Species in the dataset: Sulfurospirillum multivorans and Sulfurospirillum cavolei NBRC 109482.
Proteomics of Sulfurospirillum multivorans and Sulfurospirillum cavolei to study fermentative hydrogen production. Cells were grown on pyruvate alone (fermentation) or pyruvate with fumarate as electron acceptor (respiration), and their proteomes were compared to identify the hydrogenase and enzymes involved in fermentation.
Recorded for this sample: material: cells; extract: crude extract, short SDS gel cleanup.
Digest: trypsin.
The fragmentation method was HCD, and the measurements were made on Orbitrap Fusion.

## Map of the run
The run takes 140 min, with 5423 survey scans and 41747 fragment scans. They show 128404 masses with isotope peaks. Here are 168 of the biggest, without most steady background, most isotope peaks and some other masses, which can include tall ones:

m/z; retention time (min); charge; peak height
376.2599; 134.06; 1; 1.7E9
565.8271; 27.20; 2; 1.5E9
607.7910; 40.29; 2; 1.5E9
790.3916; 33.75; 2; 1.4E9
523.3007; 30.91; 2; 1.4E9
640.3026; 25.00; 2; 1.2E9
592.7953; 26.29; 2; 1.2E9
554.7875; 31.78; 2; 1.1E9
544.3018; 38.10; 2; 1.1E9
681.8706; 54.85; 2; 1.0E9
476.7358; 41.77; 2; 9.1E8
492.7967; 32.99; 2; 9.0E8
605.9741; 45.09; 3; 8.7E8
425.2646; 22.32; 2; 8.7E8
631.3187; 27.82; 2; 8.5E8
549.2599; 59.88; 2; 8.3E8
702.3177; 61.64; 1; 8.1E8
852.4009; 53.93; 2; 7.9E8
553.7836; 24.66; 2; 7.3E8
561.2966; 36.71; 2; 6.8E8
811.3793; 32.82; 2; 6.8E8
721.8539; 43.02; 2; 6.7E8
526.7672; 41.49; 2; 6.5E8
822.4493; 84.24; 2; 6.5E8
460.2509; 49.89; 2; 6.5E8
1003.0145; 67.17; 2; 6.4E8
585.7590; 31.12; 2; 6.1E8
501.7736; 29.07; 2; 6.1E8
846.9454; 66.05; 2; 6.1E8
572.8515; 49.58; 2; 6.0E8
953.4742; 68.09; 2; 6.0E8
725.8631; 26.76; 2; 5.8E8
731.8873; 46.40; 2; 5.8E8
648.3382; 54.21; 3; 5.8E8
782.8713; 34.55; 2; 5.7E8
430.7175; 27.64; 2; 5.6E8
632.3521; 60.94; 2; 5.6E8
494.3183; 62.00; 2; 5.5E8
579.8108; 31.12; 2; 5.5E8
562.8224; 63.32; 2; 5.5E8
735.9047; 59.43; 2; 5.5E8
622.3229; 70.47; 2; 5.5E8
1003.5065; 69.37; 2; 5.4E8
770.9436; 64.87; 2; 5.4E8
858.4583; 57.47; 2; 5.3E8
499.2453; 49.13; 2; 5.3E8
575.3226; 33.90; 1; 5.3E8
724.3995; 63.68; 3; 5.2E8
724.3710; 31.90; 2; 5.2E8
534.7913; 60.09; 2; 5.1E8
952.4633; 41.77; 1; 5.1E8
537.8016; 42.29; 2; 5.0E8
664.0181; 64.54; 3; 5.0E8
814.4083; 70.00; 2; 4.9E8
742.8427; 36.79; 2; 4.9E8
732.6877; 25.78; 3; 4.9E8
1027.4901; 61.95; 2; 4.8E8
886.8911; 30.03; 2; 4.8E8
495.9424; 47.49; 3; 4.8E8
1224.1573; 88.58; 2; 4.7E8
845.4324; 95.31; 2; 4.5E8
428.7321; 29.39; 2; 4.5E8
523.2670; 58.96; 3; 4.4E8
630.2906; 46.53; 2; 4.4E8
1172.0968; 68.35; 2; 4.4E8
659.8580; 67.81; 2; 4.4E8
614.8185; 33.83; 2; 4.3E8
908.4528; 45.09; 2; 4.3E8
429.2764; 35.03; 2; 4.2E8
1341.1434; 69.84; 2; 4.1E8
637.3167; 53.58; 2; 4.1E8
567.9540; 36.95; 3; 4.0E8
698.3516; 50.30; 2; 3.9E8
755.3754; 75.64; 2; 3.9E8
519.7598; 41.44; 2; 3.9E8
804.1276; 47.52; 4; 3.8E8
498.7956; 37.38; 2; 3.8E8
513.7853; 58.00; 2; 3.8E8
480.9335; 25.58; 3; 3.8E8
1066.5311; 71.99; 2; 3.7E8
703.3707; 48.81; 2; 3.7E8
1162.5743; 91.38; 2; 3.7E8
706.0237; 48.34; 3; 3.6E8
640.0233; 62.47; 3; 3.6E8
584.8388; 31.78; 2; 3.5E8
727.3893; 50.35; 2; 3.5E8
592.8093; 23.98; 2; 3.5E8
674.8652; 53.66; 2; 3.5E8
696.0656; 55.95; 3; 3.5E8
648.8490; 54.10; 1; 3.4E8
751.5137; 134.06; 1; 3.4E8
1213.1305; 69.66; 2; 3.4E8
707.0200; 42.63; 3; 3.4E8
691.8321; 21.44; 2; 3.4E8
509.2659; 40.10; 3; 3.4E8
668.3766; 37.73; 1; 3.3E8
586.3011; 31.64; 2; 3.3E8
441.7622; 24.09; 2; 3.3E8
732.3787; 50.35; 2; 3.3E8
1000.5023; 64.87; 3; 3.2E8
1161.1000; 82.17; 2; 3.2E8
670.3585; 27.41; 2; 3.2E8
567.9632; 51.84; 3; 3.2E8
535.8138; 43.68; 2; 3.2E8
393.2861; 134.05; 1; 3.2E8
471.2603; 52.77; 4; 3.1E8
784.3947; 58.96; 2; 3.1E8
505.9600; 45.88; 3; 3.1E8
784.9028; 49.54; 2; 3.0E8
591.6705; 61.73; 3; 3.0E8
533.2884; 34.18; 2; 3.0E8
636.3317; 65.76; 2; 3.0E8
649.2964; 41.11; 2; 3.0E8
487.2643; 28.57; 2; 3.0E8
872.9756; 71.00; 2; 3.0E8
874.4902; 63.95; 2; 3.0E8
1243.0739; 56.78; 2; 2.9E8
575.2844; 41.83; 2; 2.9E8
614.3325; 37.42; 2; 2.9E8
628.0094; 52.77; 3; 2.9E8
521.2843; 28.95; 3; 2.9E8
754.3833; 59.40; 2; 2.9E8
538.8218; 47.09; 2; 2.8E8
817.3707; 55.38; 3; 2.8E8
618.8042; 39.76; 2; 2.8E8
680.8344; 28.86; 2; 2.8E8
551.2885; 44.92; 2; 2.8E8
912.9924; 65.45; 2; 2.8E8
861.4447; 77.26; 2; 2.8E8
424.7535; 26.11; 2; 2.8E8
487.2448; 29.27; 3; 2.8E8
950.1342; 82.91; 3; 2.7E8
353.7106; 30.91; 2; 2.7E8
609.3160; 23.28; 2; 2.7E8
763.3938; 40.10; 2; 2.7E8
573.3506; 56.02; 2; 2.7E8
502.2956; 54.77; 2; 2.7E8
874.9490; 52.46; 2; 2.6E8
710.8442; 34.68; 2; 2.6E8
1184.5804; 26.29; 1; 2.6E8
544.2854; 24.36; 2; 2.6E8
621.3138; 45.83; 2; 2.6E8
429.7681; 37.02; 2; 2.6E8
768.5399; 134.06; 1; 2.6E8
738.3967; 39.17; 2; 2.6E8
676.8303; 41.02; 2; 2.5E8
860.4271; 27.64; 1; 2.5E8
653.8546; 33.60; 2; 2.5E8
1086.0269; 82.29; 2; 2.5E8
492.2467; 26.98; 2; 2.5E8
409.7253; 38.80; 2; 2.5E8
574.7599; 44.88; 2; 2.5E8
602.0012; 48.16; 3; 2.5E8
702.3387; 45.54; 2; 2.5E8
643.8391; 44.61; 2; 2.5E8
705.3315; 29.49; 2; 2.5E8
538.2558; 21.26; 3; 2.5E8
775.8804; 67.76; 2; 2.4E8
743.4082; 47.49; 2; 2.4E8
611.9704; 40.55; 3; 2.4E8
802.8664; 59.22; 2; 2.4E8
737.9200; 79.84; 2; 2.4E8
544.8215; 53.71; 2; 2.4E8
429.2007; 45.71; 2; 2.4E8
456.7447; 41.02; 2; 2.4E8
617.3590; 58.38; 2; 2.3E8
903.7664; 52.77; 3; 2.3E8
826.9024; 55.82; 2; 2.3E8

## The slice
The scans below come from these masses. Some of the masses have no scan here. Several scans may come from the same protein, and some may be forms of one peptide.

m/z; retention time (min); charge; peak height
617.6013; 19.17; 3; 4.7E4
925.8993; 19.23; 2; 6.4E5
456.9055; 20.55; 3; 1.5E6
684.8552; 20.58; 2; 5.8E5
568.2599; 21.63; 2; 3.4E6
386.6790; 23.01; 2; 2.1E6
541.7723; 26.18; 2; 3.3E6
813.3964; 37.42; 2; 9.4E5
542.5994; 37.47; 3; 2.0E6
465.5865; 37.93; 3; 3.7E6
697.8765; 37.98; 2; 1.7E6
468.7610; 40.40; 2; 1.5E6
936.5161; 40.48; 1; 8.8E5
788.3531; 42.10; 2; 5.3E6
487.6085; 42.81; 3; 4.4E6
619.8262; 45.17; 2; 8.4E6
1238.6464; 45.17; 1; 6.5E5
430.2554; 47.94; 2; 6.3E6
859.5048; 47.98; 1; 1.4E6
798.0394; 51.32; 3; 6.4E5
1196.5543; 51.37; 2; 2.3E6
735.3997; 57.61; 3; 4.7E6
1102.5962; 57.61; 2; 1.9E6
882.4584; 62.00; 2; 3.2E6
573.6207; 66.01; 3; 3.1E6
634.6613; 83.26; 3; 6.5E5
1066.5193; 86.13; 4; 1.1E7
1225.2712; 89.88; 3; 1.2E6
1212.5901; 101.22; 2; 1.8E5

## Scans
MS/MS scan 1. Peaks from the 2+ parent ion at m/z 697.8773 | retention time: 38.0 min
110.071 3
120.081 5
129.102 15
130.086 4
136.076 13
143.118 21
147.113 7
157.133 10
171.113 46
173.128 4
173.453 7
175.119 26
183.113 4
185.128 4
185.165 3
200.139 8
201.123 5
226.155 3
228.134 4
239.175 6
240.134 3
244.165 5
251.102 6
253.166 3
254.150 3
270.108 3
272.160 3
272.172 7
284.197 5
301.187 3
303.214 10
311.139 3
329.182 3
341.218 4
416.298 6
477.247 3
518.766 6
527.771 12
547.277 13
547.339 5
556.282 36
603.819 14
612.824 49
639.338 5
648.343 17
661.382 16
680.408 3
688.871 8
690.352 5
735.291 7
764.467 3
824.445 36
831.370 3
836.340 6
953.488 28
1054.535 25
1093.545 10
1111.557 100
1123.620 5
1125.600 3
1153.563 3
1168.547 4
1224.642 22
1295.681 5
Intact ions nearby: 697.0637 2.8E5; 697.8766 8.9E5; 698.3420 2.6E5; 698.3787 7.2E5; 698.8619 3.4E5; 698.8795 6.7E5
Explained peaks: {"136.08": "imm(Y)", "143.12": "a2", "157.13": "AI-CO internal", "171.11": "b2", "175.12": "y1", "185.13": "AI internal", "254.15": "IGT-H2O internal", "272.16": "IGT internal", "284.20": "b3", "303.21": "y2", "341.22": "b4", "416.30": "y3", "477.25": "y7^2", "518.77": "y8-H2O^2", "527.77": "y8^2", "547.28": "y9-H2O^2", "547.34": "y4", "556.28": "y9^2", "603.82": "y10-H2O^2", "612.82": "y10^2", "639.34": "y11-H2O^2", "648.34": "y11^2", "661.38": "y5", "688.87": "prec-H2O^2", "824.45": "y6", "953.49": "y7", "1054.54": "y8", "1093.55": "y9-H2O", "1111.56": "y9", "1224.64": "y10", "1295.68": "y11"}
Plausible peptides: {"VAIGTEYNMIKR": "confident, 99%"}
Source protein: Quinolinate synthase (nadA, A0AA86AJV0)

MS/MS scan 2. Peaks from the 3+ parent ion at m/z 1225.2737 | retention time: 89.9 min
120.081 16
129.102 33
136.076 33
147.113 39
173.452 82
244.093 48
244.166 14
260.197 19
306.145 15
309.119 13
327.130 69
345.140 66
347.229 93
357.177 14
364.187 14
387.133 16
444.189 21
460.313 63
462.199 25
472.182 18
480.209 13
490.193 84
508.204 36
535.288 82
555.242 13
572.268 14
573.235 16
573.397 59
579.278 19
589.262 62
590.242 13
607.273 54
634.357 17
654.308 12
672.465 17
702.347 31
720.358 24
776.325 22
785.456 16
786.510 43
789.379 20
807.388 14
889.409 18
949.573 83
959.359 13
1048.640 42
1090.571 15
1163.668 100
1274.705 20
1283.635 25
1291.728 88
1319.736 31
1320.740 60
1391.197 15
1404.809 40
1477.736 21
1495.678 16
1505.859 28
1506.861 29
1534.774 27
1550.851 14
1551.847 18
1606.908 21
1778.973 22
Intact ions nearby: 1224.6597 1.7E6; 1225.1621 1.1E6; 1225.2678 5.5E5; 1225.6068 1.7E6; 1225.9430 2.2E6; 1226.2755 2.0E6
Explained peaks: {"129.10": "y1-H2O", "136.08": "imm(Y)", "147.11": "y1", "244.09": "b2", "260.20": "y2", "327.13": "b3-H2O", "345.14": "b3", "347.23": "y3", "357.18": "LQD internal", "364.19": "TYV internal", "387.13": "PEC[+57.0215] internal", "444.19": "PTMN internal", "460.31": "y4", "480.21": "a4", "490.19": "b4-H2O", "508.20": "b4", "573.24": "PTMNE internal", "573.40": "y5", "579.28": "a5", "589.26": "b5-H2O", "590.24": "b5-NH3", "607.27": "b5", "672.47": "y6", "702.35": "b6-H2O", "720.36": "b6", "786.51": "y7", "789.38": "b7-H2O", "807.39": "b7", "949.57": "y8", "1048.64": "y9", "1163.67": "y10", "1274.71": "y11-NH3", "1291.73": "y11", "1404.81": "y12", "1477.74": "y26^2", "1495.68": "b13", "1505.86": "y13", "1506.86": "y13+i", "1606.91": "y14"}
Plausible peptides: {"ENTYVLSSSKPEC[+57.0215]PTMNETTLQDVYNVLLSIK": "confident, 99%"}
Source protein: Quinolinate synthase (nadA, A0AA86AJV0)
Apparently also in the isolation window: GNADTIVGGIMVPIAGVTFVPYAGK/2 at m/z 1224.16, with y5 535.29, b6 572.27, y6 634.36, y13 1319.74

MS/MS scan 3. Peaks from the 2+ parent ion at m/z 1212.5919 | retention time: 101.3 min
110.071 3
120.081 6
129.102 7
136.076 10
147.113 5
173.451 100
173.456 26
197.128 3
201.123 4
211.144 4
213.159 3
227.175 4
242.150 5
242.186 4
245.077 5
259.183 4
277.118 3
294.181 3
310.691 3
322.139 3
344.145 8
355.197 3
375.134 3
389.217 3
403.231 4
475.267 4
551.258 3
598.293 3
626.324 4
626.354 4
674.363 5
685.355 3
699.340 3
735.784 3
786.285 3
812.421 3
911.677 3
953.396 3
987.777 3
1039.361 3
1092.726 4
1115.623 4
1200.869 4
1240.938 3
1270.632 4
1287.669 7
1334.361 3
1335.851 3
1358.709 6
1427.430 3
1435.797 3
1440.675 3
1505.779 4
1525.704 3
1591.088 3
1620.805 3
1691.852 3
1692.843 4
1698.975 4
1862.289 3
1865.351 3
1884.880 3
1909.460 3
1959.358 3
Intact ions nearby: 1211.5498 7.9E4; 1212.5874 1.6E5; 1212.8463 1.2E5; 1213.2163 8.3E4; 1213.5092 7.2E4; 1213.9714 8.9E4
Explained peaks: {"120.08": "imm(F)", "129.10": "y1-H2O", "147.11": "y1", "201.12": "y2-NH3", "245.08": "b2", "344.15": "b3", "475.27": "y4", "674.36": "y6", "1115.62": "y10", "1287.67": "y12", "1358.71": "y13", "1505.78": "y14", "1620.81": "y15", "1691.85": "y16", "1692.84": "y16+i"}
Plausible peptides: {"DEVFELADFAGDSLQLAQWAAK": "confident, 99%"}
Source protein: Quinolinate synthase (nadA, A0AA86AJV0)

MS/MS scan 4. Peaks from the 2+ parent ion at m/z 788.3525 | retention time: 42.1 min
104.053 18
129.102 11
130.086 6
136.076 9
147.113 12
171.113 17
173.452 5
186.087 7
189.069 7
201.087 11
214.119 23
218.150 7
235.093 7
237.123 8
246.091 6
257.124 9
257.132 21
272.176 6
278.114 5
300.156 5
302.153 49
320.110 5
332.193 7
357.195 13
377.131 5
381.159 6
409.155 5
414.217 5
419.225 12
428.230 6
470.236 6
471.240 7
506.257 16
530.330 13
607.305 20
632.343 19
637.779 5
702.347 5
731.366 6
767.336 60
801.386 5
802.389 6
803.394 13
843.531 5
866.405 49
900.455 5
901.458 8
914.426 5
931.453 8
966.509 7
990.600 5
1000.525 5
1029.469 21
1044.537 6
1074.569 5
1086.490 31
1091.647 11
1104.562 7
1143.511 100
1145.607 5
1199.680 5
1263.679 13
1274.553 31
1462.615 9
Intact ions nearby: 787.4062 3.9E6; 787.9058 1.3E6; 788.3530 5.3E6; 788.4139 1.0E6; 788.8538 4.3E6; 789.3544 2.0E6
Explained peaks: {"104.05": "imm(M)", "129.10": "y1-H2O", "130.09": "y1-NH3", "136.08": "imm(Y)", "147.11": "y1", "171.11": "b2", "186.09": "NA internal", "189.07": "GM internal", "218.15": "y2", "246.09": "MGG internal", "278.11": "GGY internal", "302.15": "b3", "320.11": "GMM internal", "332.19": "y3", "377.13": "GMMG internal", "409.16": "MGGY internal", "419.23": "y4", "506.26": "y5", "607.31": "y6", "637.78": "y12^2", "767.34": "y7", "866.41": "y8", "1029.47": "y9", "1086.49": "y10", "1143.51": "y11", "1274.55": "y12", "1462.62": "y14"}
Plausible peptides: {"IGMMGGYVC[+57.0215]TSSNAK": "confident, 99%"}
Source protein: Quinolinate synthase (nadA, A0AA86AJV0)

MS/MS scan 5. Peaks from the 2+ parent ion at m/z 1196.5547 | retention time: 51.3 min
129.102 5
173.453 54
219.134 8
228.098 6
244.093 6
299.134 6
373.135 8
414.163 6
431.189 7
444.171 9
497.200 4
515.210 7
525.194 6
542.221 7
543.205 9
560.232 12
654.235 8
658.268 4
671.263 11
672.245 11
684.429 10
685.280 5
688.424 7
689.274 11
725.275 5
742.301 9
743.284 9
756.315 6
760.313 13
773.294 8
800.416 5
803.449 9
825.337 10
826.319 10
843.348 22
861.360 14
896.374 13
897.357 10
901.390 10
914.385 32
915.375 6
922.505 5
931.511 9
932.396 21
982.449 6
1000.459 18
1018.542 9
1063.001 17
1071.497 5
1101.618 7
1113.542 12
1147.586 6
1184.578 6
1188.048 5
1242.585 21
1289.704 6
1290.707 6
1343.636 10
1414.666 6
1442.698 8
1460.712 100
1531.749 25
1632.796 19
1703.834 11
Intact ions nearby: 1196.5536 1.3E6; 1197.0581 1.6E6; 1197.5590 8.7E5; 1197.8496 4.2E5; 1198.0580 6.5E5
Explained peaks: {"219.13": "y2", "228.10": "b3-H2O", "244.09": "NE internal", "299.13": "b4-H2O", "373.14": "NEE internal", "414.16": "b5-NH3", "431.19": "b5", "444.17": "ANEE internal", "542.22": "b6-H2O", "543.21": "b6-NH3", "560.23": "b6", "671.26": "b7-H2O", "672.25": "b7-NH3", "688.42": "y6", "689.27": "b7", "742.30": "b8-H2O", "743.28": "b8-NH3", "760.31": "b8", "803.45": "y7", "843.35": "b9-H2O", "861.36": "b9", "914.39": "b10-H2O", "915.38": "b10-NH3", "931.51": "y9", "932.40": "b10", "1018.54": "y10", "1147.59": "y11", "1188.05": "prec-NH3^2", "1442.70": "y14-H2O", "1460.71": "y14", "1531.75": "y15", "1632.80": "y16", "1703.83": "y17"}
Plausible peptides: {"ASSANEEATAPSEESGADKVLETV": "confident, 99%"}
Source protein: Uncharacterized protein (SMUL_1876, A0AA86ALW7)

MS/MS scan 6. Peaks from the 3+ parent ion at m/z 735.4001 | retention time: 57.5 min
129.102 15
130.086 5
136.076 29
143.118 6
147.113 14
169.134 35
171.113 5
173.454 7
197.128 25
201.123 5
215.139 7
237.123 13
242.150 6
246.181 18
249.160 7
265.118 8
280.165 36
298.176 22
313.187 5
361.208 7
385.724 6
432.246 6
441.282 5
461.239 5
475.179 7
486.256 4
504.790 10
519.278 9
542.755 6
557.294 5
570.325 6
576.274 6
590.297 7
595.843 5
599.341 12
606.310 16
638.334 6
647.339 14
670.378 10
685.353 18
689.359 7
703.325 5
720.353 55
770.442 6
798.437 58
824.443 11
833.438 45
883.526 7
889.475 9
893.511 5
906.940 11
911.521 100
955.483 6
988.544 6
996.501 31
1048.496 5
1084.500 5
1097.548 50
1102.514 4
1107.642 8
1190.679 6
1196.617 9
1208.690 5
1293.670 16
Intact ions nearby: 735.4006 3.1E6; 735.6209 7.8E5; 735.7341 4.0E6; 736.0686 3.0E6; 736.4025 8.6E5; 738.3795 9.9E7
Explained peaks: {"129.10": "y1-H2O", "130.09": "y1-NH3", "136.08": "imm(Y)", "143.12": "GI-CO internal", "147.11": "y1", "169.13": "PV-CO internal", "171.11": "GI internal", "197.13": "PV internal", "201.12": "VT internal", "237.12": "TY-CO internal", "242.15": "b3", "246.18": "y2", "265.12": "TY internal", "280.17": "PVT-H2O internal", "298.18": "PVT internal", "313.19": "b4", "361.21": "y3", "432.25": "y4", "441.28": "b5", "461.24": "PVTY internal", "486.26": "KEDI internal", "504.79": "b10^2", "519.28": "y5", "570.33": "b6", "590.30": "y11-NH3^2", "595.84": "b12-H2O^2", "606.31": "y6", "638.33": "y12-H2O^2", "647.34": "y12^2", "685.35": "b7", "703.33": "y7-NH3", "720.35": "y7", "770.44": "a8", "798.44": "b8", "833.44": "y8", "883.53": "a9", "893.51": "b9-H2O", "911.52": "b9", "996.50": "y9", "1097.55": "y10", "1107.64": "b11", "1190.68": "b12-H2O", "1196.62": "y11", "1208.69": "b12", "1293.67": "y12"}
Plausible peptides: {"AGIAKEDILPVTYINSSADVK": "confident, 99%"}
Source protein: Quinolinate synthase (nadA, A0AA86AJV0)

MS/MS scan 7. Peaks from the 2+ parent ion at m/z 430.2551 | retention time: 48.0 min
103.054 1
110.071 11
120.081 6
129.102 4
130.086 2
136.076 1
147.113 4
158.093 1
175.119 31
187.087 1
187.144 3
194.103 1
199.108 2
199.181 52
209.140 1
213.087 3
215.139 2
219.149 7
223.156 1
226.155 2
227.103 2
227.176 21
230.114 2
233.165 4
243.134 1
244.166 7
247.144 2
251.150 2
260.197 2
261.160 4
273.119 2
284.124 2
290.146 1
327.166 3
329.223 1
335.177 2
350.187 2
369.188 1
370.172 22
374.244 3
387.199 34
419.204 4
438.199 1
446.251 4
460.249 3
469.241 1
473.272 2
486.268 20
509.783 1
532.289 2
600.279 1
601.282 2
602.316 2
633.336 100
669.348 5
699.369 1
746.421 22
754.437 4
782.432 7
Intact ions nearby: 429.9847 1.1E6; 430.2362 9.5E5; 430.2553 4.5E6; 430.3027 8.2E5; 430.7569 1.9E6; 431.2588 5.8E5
Explained peaks: {"120.08": "imm(F)", "158.09": "y1-NH3", "175.12": "y1", "199.18": "a2", "213.09": "PD internal", "219.15": "FV-CO internal", "227.18": "b2", "233.17": "LF-CO internal", "247.14": "FV internal", "261.16": "LF internal", "273.12": "y2-NH3", "290.15": "y2", "369.19": "y3-H2O", "370.17": "y3-NH3", "374.24": "b3", "387.20": "y3", "469.24": "y4-NH3", "486.27": "y4", "633.34": "y5", "746.42": "y6"}
Plausible peptides: {"ILFVPDR": "confident, 99%"}
Source protein: Quinolinate synthase (nadA, A0AA86AJV0)

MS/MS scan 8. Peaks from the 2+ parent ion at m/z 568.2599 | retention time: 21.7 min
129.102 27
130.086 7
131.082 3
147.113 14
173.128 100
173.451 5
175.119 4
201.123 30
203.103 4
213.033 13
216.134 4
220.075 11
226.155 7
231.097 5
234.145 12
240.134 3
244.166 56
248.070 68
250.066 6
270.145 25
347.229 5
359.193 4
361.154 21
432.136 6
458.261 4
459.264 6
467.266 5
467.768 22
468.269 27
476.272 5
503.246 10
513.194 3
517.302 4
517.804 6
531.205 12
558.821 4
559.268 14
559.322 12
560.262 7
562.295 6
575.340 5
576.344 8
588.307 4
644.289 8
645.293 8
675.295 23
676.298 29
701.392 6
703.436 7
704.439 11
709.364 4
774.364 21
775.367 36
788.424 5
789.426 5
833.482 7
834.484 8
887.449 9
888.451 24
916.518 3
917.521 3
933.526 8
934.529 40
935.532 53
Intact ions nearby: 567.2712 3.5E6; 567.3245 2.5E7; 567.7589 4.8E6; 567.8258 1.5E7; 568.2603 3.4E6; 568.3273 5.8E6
Explained peaks: {"129.10": "y1-H2O", "130.09": "y1-NH3", "147.11": "y1", "220.08": "a2", "226.16": "y2-H2O", "244.17": "y2", "248.07": "b2", "359.19": "y3", "361.15": "b3", "503.25": "y5", "675.30": "y7", "676.30": "y7+i", "774.36": "y8", "775.37": "y8+i", "887.45": "y9", "888.45": "y9+i"}
Plausible peptides: {"SC[+57.0215]IVGDGSDPK isolated at M+1": "confident, 99%"}
Source protein: Quinolinate synthase (nadA, A0AA86AJV0)

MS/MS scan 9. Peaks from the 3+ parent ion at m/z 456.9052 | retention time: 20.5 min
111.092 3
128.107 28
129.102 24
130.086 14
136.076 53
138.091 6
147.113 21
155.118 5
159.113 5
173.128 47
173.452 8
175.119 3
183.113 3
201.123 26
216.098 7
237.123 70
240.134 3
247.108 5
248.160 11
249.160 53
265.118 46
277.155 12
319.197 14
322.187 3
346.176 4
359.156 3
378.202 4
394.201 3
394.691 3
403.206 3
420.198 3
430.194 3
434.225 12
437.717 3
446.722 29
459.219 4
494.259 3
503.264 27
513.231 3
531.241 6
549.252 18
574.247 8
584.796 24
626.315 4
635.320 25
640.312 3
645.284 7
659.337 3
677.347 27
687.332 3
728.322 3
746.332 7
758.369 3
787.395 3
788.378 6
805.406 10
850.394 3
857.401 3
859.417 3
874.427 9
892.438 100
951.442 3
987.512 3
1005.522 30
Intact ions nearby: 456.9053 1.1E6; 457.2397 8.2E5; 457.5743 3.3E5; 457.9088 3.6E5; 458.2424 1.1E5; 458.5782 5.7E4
Explained peaks: {"129.10": "y1-H2O", "130.09": "y1-NH3", "136.08": "imm(Y)", "147.11": "y1", "173.13": "a2", "183.11": "b2-H2O", "201.12": "b2", "216.10": "SQ internal", "237.12": "TY-CO internal", "247.11": "TY-H2O internal", "248.16": "y2", "249.16": "YI-CO internal", "265.12": "TY internal", "277.16": "YI internal", "319.20": "y3", "346.18": "b3-H2O", "359.16": "KDD internal", "378.20": "TYI internal", "394.20": "y7-H2O^2", "394.69": "y7-NH3^2", "403.21": "y7^2", "430.19": "KDDA internal", "434.23": "y4", "437.72": "y8-H2O^2", "446.72": "y8^2", "459.22": "SQKD internal", "494.26": "y9-H2O^2", "503.26": "y9^2", "531.24": "y5-H2O", "549.25": "y5", "584.80": "y10^2", "626.32": "y11-H2O^2", "635.32": "y11^2", "659.34": "y6-H2O", "677.35": "y6", "787.40": "y7-H2O", "788.38": "y7-NH3", "805.41": "y7", "874.43": "y8-H2O", "892.44": "y8", "987.51": "y9-H2O", "1005.52": "y9"}
Plausible peptides: {"VTYISQKDDATK": "confident, 99%"}
Source protein: PilZ domain-containing protein (SMUL_1666, A0AA86DY83)

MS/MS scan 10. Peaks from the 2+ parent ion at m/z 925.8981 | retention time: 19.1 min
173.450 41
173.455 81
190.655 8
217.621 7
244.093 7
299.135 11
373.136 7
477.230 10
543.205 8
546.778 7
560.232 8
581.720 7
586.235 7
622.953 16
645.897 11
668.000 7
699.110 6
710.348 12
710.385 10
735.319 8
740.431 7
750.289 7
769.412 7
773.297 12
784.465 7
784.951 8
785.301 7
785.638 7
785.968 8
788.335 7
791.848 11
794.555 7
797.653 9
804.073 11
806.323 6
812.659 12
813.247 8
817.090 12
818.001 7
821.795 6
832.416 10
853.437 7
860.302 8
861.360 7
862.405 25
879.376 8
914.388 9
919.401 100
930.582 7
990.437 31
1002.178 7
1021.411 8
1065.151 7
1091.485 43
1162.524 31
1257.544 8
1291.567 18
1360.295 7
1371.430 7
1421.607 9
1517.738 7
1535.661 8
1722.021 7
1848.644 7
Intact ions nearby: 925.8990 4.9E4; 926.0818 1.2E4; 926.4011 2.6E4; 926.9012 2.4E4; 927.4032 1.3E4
Relative to scan 5, the neutral mass is about 541.31 Da lighter. Shared peaks include scan 5's b6 and b9. Shifted by that mass: scan 5's y10 to 477.23 (y5 here), y14 to 919.40 (y9 here), y15 to 990.44 (y10 here), y16 to 1091.49 (y11 here), y17 to 1162.52 (y12 here).
Explained peaks: {"244.09": "GAD internal", "299.14": "b4-H2O", "373.14": "NEE internal", "477.23": "y5", "543.21": "b6-NH3", "560.23": "b6", "735.32": "y7", "861.36": "b9", "914.39": "b10-H2O", "919.40": "y9", "990.44": "y10", "1091.49": "y11", "1162.52": "y12", "1291.57": "y13"}
Plausible peptides: {"ASSANEEATAPSEESGADK": "fairly confident, 90%"}
Source protein: Uncharacterized protein (SMUL_1876, A0AA86ALW7)

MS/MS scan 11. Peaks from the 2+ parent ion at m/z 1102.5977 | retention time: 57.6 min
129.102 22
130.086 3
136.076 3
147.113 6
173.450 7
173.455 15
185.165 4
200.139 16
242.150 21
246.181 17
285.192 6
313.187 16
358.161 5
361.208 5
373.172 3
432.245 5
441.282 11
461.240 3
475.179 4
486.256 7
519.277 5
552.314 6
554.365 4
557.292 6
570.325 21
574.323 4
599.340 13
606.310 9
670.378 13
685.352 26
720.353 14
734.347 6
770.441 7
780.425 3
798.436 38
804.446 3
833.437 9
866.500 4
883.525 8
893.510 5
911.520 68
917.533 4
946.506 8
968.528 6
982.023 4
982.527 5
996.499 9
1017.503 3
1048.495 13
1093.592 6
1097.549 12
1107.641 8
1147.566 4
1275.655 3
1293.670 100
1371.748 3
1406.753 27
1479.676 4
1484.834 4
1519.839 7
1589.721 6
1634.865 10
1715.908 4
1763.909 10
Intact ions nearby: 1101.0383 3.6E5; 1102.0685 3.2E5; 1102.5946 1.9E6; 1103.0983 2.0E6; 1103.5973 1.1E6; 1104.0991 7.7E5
The same neutral mass as scan 6, in a different charge state and at about the same time. Shared peaks include scan 6's y4, y5, y6, y7, y8, y9, y10 and y12.
Explained peaks: {"129.10": "y1-H2O", "130.09": "y1-NH3", "136.08": "imm(Y)", "147.11": "y1", "200.14": "AK internal", "242.15": "b3", "246.18": "y2", "285.19": "a4", "313.19": "b4", "358.16": "EDI internal", "361.21": "y3", "373.17": "KED internal", "432.25": "y4", "441.28": "b5", "461.24": "PVTY internal", "486.26": "KEDI internal", "519.28": "y5", "552.31": "b6-H2O", "570.33": "b6", "574.32": "PVTYI internal", "606.31": "y6", "685.35": "b7", "720.35": "y7", "770.44": "a8", "780.43": "b8-H2O", "798.44": "b8", "833.44": "y8", "883.53": "a9", "893.51": "b9-H2O", "911.52": "b9", "946.51": "y17^2", "982.02": "y18^2", "982.53": "y18^2+i", "996.50": "y9", "1093.59": "prec-H2O^2", "1097.55": "y10", "1107.64": "b11", "1275.66": "y12-H2O", "1293.67": "y12", "1371.75": "b13", "1406.75": "y13", "1484.83": "b14", "1519.84": "y14", "1634.87": "y15", "1763.91": "y16"}
Plausible peptides: {"AGIAKEDILPVTYINSSADVK": "confident, 99%"}
Source protein: Quinolinate synthase (nadA, A0AA86AJV0)

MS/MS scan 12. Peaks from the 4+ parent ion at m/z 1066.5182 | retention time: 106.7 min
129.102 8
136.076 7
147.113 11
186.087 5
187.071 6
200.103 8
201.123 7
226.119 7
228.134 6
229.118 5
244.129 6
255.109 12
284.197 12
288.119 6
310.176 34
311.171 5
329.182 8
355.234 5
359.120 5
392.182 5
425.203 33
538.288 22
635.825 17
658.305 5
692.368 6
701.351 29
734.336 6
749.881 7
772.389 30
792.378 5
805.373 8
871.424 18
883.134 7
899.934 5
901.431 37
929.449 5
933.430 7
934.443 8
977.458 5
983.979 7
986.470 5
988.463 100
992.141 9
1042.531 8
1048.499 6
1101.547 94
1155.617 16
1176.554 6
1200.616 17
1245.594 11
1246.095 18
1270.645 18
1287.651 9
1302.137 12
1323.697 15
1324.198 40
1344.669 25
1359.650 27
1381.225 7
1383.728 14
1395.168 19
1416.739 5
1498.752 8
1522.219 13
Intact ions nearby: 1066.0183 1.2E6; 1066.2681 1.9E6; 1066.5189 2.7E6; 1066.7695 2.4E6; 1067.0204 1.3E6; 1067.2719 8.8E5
Explained peaks: no assignments
Plausible peptides: not identified

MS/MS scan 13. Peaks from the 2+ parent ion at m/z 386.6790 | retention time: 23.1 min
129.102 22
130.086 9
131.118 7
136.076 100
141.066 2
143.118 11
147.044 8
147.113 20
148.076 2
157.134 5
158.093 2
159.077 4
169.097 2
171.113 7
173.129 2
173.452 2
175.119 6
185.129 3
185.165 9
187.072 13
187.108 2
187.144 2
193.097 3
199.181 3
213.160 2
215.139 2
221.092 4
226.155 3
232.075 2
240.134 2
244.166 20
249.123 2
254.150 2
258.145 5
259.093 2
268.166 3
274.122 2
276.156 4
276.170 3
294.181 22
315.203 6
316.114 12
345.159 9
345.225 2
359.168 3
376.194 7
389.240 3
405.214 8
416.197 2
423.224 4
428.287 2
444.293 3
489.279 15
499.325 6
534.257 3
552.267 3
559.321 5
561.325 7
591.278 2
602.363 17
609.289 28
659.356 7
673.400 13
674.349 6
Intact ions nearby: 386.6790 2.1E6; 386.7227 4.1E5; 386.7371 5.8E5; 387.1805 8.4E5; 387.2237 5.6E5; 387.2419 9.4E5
Explained peaks: no assignments
Plausible peptides: unassigned

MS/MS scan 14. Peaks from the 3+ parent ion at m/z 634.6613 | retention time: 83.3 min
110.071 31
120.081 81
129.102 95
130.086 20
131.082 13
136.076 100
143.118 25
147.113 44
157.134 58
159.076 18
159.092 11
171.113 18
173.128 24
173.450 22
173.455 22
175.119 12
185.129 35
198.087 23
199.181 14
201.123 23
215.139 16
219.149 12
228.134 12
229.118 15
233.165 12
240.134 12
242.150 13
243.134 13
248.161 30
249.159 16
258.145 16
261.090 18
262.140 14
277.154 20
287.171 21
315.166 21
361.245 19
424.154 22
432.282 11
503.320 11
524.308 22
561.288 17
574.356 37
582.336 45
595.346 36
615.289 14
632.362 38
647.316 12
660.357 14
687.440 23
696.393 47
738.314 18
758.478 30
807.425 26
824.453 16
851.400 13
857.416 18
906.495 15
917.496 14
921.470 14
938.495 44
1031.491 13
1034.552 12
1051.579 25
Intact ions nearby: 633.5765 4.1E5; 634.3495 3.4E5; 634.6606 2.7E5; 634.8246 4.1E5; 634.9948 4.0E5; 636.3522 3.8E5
Explained peaks: {"129.10": "y1-H2O", "130.09": "y1-NH3", "131.08": "a2", "136.08": "imm(Y)", "147.11": "y1", "159.08": "b2", "198.09": "b3-H2O", "248.16": "y2", "287.17": "a4", "315.17": "b4", "361.25": "y3", "424.15": "MEY internal", "524.31": "y4", "595.35": "y5", "696.39": "y6", "738.31": "b7", "807.43": "y7-NH3", "824.45": "y7", "851.40": "b8", "921.47": "y8-NH3", "938.50": "y8", "1034.55": "y9-NH3", "1051.58": "y9"}
Plausible peptides: {"ASGVMEYLLNQTAYLTK": "confident, 99%"}
Source protein: Uncharacterized protein (SMUL_1876, A0AA86ALW7)

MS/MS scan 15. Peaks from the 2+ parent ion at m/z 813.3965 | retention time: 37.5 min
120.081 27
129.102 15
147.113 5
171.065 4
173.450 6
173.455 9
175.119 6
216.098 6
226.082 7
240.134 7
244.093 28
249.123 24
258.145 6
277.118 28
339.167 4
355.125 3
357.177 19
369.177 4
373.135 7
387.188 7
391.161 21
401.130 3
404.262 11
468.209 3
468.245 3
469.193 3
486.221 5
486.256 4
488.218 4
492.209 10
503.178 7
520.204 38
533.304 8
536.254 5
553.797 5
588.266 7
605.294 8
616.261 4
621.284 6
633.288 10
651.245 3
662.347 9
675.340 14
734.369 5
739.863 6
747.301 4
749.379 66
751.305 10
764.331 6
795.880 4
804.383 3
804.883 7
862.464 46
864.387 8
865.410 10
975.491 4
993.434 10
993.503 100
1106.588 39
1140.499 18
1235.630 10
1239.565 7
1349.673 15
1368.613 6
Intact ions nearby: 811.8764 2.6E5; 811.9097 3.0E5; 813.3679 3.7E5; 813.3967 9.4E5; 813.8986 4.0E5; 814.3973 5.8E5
Explained peaks: {"120.08": "imm(F)", "129.10": "y1-H2O", "147.11": "y1", "216.10": "EN-CO internal", "226.08": "EN-H2O internal", "244.09": "EN internal", "249.12": "a2", "277.12": "b2", "339.17": "NEI-H2O internal", "355.13": "ENE-H2O internal", "357.18": "NEI internal", "373.14": "ENE internal", "391.16": "b3", "404.26": "y3", "486.22": "ENEI internal", "488.22": "NEIM internal", "492.21": "a4", "503.18": "b4-NH3", "520.20": "b4", "533.30": "y4", "553.80": "y9^2", "605.29": "a5", "616.26": "b5-NH3", "633.29": "b5", "662.35": "y5", "675.34": "y11^2", "739.86": "y12^2", "747.30": "b6-NH3", "749.38": "y6", "764.33": "b6", "804.38": "prec-H2O^2", "804.88": "prec-NH3^2", "862.46": "y7", "975.49": "y8-H2O", "993.50": "y8", "1106.59": "y9", "1235.63": "y10", "1349.67": "y11"}
Plausible peptides: {"FENEIMISEETRK": "confident, 99%"}
Source protein: Quinolinate synthase (nadA, A0AA86AJV0)

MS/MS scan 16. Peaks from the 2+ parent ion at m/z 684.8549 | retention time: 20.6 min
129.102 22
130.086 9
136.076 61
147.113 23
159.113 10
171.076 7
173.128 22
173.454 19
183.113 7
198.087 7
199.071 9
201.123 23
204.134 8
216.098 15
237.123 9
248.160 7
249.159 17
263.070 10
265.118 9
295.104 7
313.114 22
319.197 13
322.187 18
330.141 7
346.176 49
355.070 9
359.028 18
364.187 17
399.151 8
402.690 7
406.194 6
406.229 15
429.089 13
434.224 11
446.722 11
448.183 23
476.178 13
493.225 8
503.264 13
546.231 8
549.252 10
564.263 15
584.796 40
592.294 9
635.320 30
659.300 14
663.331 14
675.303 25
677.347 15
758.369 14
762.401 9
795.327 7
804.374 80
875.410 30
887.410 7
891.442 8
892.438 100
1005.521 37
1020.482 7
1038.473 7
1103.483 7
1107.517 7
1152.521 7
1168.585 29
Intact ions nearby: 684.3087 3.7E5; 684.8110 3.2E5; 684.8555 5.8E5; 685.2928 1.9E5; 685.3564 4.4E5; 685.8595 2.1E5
Same neutral mass as scan 9, in a different charge state and at about the same time. The peaks in common include that scan's y5, y6, y8, y8^2, y9, y9^2, y10^2 and y11^2.
Explained peaks: {"129.10": "y1-H2O", "130.09": "y1-NH3", "136.08": "imm(Y)", "147.11": "y1", "173.13": "a2", "183.11": "b2-H2O", "198.09": "SQ-H2O internal", "201.12": "b2", "216.10": "SQ internal", "237.12": "TY-CO internal", "248.16": "y2", "265.12": "TY internal", "319.20": "y3", "346.18": "b3-H2O", "364.19": "b3", "434.22": "y4", "446.72": "y8^2", "503.26": "y9^2", "549.25": "y5", "584.80": "y10^2", "635.32": "y11^2", "677.35": "y6", "875.41": "y8-NH3", "892.44": "y8", "1005.52": "y9", "1168.59": "y10"}
Plausible peptides: {"VTYISQKDDATK": "confident, 99%"}
Source protein: PilZ domain-containing protein (SMUL_1666, A0AA86DY83)
Apparently also in the isolation window: M[+15.9949]DSEEVVASSDGK/2 at m/z 685.30, with y2 204.13, b2 263.07, y4 406.19, y5 493.23, y6 564.26, y7 663.33, y8 762.40, y9 891.44, y10 1020.48, y11 1107.52

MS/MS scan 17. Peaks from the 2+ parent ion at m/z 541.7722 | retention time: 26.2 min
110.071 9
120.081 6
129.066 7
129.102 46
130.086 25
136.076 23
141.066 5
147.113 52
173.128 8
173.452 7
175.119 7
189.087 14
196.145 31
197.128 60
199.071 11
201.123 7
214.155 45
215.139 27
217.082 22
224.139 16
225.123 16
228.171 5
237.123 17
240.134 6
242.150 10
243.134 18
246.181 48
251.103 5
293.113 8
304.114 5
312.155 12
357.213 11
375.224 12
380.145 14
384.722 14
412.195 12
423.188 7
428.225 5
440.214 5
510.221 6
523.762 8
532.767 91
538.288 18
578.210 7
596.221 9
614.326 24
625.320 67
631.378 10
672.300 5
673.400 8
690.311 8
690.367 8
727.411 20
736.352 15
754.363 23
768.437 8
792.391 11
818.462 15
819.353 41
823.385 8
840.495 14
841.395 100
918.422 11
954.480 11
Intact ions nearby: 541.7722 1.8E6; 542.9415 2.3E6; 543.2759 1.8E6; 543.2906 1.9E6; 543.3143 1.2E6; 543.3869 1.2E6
Explained peaks: {"129.10": "y1-H2O", "130.09": "y1-NH3", "136.08": "imm(Y)", "147.11": "y1", "173.13": "LS-CO internal", "189.09": "SE-CO internal", "199.07": "SE-H2O internal", "201.12": "LS internal", "214.16": "a2", "217.08": "SE internal", "224.14": "b2-H2O", "225.12": "b2-NH3", "228.17": "y2-H2O", "242.15": "b2", "246.18": "y2", "251.10": "SY internal", "293.11": "YE internal", "304.11": "SES internal", "312.16": "b3-NH3", "357.21": "y3-H2O", "375.22": "y3", "380.15": "ESY internal", "412.20": "y7-H2O^2", "440.21": "b4-H2O", "532.77": "prec-H2O^2", "538.29": "y4", "625.32": "y5", "690.31": "b6-H2O", "736.35": "y6-H2O", "754.36": "y6", "819.35": "b7-H2O", "823.39": "y7-H2O", "841.40": "y7", "918.42": "b8-H2O", "954.48": "y8"}
Plausible peptides: {"QLSESYEVK": "confident, 99%"}
Source protein: Uncharacterized protein (SMUL_1876, A0AA86ALW7)

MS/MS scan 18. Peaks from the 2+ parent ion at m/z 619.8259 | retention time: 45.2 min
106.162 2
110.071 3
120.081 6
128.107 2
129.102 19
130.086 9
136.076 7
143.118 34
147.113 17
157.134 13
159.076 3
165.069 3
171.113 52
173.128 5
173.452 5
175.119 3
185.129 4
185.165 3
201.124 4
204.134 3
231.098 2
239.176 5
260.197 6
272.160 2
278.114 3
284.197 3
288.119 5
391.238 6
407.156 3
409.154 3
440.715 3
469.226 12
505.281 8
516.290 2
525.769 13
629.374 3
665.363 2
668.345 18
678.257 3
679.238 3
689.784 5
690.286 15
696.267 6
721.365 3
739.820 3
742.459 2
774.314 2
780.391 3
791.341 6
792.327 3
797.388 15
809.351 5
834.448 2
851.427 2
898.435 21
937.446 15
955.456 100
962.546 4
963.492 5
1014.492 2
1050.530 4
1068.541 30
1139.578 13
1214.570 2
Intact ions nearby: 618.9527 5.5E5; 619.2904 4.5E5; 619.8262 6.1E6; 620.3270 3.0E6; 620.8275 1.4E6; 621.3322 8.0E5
Against scan 1, the neutral mass is about 156.10 Da lighter. Shared peaks include that scan's b2 and b3. Shifted by that mass: scan 1's y2 to 147.11 (y1 here), y3 to 260.20 (y2 here), y4 to 391.24 (y3 here), y5 to 505.28 (y4 here), y6 to 668.35 (y5 here).
Explained peaks: {"129.10": "y1-H2O", "130.09": "y1-NH3", "136.08": "imm(Y)", "143.12": "a2", "147.11": "y1", "157.13": "AI-CO internal", "159.08": "GT internal", "171.11": "b2", "185.13": "AI internal", "231.10": "TE internal", "260.20": "y2", "272.16": "IGT internal", "278.11": "YN internal", "284.20": "b3", "288.12": "GTE internal", "391.24": "y3", "407.16": "EYN internal", "409.15": "YNM internal", "440.72": "y7-H2O^2", "469.23": "y8-H2O^2", "505.28": "y4", "525.77": "y9-H2O^2", "668.35": "y5", "797.39": "y6", "898.44": "y7", "937.45": "y8-H2O", "955.46": "y8", "1050.53": "y9-H2O", "1068.54": "y9", "1139.58": "y10"}
Plausible peptides: {"VAIGTEYNMIK": "confident, 99%"}
Source protein: Quinolinate synthase (nadA, A0AA86AJV0)

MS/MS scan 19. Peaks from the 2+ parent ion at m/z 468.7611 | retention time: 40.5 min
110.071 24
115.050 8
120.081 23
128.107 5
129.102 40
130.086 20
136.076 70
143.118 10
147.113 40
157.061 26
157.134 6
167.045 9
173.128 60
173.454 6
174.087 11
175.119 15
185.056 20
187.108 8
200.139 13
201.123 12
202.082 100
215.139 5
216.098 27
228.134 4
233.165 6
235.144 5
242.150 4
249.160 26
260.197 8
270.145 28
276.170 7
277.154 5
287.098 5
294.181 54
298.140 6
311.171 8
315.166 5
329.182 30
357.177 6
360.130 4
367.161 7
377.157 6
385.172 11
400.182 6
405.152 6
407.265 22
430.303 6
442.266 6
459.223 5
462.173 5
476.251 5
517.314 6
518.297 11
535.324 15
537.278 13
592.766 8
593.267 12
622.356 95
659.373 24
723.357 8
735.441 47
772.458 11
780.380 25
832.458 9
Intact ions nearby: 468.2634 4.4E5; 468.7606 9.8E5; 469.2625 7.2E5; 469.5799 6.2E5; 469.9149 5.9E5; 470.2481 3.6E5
Explained peaks: {"120.08": "imm(F)", "129.10": "y1-H2O", "130.09": "y1-NH3", "147.11": "y1", "173.13": "IS-CO internal", "174.09": "a2", "185.06": "b2-NH3", "200.14": "NI-CO internal", "201.12": "IS internal", "202.08": "b2", "216.10": "SQ internal", "228.13": "NI internal", "242.15": "QI internal", "276.17": "y2-H2O", "277.15": "y2-NH3", "294.18": "y2", "298.14": "b3-NH3", "311.17": "ISQ-H2O internal", "315.17": "b3", "329.18": "ISQ internal", "385.17": "b4-NH3", "407.27": "y3", "442.27": "ISQI internal", "476.25": "SQIF internal", "517.31": "y4-H2O", "518.30": "y4-NH3", "535.32": "y4", "622.36": "y5", "735.44": "y6", "832.46": "y7-NH3"}
Plausible peptides: {"SNISQIFK": "confident, 99%"}
Source protein: Uncharacterized protein (SMUL_1876, A0AA86ALW7)

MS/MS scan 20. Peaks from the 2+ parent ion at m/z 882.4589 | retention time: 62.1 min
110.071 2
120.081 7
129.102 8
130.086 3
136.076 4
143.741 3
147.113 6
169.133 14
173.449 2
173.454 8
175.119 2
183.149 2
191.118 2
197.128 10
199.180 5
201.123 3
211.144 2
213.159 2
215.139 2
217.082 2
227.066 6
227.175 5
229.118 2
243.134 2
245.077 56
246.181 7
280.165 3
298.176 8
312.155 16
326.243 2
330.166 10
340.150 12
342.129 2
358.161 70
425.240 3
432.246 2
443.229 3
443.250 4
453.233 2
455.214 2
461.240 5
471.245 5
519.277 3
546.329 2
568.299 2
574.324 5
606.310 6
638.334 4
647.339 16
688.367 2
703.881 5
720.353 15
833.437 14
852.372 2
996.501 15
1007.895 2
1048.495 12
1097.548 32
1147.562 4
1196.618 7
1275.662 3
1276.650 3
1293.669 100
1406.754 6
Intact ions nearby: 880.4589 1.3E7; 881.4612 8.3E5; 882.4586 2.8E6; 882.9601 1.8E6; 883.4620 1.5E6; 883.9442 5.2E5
Compared with scan 6, the neutral mass is about 440.28 Da lighter. The peaks in common include scan 6's y6, y7, y8, y9, y10, y11, y12 and y12^2. Moved by the same mass: that scan's b7 to 245.08 (b2 here), b8 to 358.16 (b3 here), b9 to 471.25 (b4 here).
Explained peaks: {"129.10": "y1-H2O", "130.09": "y1-NH3", "136.08": "imm(Y)", "147.11": "y1", "169.13": "PV-CO internal", "183.15": "LP-CO internal", "197.13": "PV internal", "199.18": "IL-CO internal", "201.12": "VT internal", "211.14": "LP internal", "217.08": "a2", "227.07": "b2-H2O", "227.18": "IL internal", "229.12": "DI internal", "245.08": "b2", "246.18": "y2", "280.17": "PVT-H2O internal", "298.18": "PVT internal", "330.17": "a3", "340.15": "b3-H2O", "358.16": "b3", "432.25": "y4", "443.25": "a4", "453.23": "b4-H2O", "461.24": "PVTY internal", "471.25": "b4", "519.28": "y5", "568.30": "b5", "574.32": "PVTYI internal", "606.31": "y6", "638.33": "y12-H2O^2", "647.34": "y12^2", "688.37": "PVTYIN internal", "703.88": "y13^2", "720.35": "y7", "833.44": "y8", "996.50": "y9", "1097.55": "y10", "1196.62": "y11", "1275.66": "y12-H2O", "1276.65": "y12-NH3", "1293.67": "y12", "1406.75": "y13"}
Plausible peptides: {"EDILPVTYINSSADVK": "confident, 99%"}
Source protein: Quinolinate synthase (nadA, A0AA86AJV0)

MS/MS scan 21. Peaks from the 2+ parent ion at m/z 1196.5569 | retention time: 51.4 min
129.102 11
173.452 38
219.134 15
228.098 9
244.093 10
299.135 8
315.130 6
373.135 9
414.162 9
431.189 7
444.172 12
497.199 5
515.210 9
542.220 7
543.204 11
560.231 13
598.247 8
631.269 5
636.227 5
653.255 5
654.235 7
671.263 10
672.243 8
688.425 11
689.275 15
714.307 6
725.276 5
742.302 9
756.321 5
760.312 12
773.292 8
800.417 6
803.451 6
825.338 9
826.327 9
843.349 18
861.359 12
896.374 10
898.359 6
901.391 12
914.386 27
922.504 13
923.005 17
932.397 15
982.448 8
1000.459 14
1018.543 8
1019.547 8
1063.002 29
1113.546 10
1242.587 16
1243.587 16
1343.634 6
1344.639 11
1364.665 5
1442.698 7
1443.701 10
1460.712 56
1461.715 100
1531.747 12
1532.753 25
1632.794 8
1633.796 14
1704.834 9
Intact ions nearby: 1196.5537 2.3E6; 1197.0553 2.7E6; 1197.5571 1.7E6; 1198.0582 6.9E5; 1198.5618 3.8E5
Same precursor as scan 5 and at about the same time. The peaks in common include scan 5's b10, y2, y6, y7, y10, y14, y15 and y16.
Explained peaks: {"219.13": "y2", "228.10": "b3-H2O", "244.09": "GAD internal", "299.14": "b4-H2O", "315.13": "ANE internal", "373.14": "NEE internal", "414.16": "b5-NH3", "431.19": "b5", "444.17": "ANEE internal", "542.22": "b6-H2O", "543.20": "b6-NH3", "560.23": "b6", "671.26": "b7-H2O", "672.24": "b7-NH3", "688.43": "y6", "689.28": "b7", "742.30": "b8-H2O", "760.31": "b8", "803.45": "y7", "843.35": "b9-H2O", "861.36": "b9", "914.39": "b10-H2O", "932.40": "b10", "1018.54": "y10", "1019.55": "y10+i", "1442.70": "y14-H2O", "1443.70": "y14-H2O+i", "1460.71": "y14", "1531.75": "y15", "1632.79": "y16", "1633.80": "y16+i"}
Plausible peptides: {"ASSANEEATAPSEESGADKVLETV": "fairly confident, 90%"}
Source protein: Uncharacterized protein (SMUL_1876, A0AA86ALW7)

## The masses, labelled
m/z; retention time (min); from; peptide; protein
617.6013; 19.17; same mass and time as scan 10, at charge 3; ASSANEEATAPSEESGADK; Uncharacterized protein (A0AA86ALW7)
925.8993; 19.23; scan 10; ASSANEEATAPSEESGADK; Uncharacterized protein (A0AA86ALW7)
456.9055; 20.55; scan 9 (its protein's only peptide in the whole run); VTYISQKDDATK; PilZ domain-containing protein (A0AA86DY83) (rests on one peptide)
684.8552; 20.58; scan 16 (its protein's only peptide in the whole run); VTYISQKDDATK; PilZ domain-containing protein (A0AA86DY83) (rests on one peptide)
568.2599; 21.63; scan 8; SC[+57.0215]IVGDGSDPK isolated at M+1; nadA
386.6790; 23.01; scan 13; unlabelled; -
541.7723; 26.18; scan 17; QLSESYEVK; Uncharacterized protein (A0AA86ALW7)
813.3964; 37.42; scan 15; FENEIMISEETRK; nadA
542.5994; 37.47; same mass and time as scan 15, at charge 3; FENEIMISEETRK; nadA
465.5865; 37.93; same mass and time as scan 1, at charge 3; VAIGTEYNMIKR; nadA
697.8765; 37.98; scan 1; VAIGTEYNMIKR; nadA
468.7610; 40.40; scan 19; SNISQIFK; Uncharacterized protein (A0AA86ALW7)
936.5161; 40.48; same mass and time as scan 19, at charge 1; SNISQIFK; Uncharacterized protein (A0AA86ALW7)
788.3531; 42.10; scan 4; IGMMGGYVC[+57.0215]TSSNAK; nadA
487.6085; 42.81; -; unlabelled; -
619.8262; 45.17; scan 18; VAIGTEYNMIK; nadA
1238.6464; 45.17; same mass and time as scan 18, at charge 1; VAIGTEYNMIK; nadA
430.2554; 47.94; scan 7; ILFVPDR; nadA
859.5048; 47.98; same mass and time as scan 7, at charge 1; ILFVPDR; nadA
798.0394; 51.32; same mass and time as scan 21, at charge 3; ASSANEEATAPSEESGADKVLETV; Uncharacterized protein (A0AA86ALW7)
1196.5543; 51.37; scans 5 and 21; ASSANEEATAPSEESGADKVLETV; Uncharacterized protein (A0AA86ALW7)
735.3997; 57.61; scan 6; AGIAKEDILPVTYINSSADVK; nadA
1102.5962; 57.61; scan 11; AGIAKEDILPVTYINSSADVK; nadA
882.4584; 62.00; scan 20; EDILPVTYINSSADVK; nadA
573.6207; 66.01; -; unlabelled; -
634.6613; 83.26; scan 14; ASGVMEYLLNQTAYLTK; Uncharacterized protein (A0AA86ALW7)
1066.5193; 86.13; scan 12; unlabelled; -
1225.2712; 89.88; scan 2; ENTYVLSSSKPEC[+57.0215]PTMNETTLQDVYNVLLSIK; nadA
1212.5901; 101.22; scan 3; DEVFELADFAGDSLQLAQWAAK; nadA

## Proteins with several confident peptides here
- Scans 1, 2, 3, 4, 6, 7, 8, 11, 15, 18 and 20: 10 peptides of Quinolinate synthase (nadA, A0AA86AJV0). These scans cover residues 29-50, 106-126, 129-143, 156-162, 176-186, 256-267, 271-302 and 306-318 of its 330 residues.
- Scans 5, 10, 14, 17, 19 and 21: 5 peptides of Uncharacterized protein (SMUL_1876, A0AA86ALW7). These scans cover residues 39-46, 82-98, 214-222 and 253-276 of its 276 residues.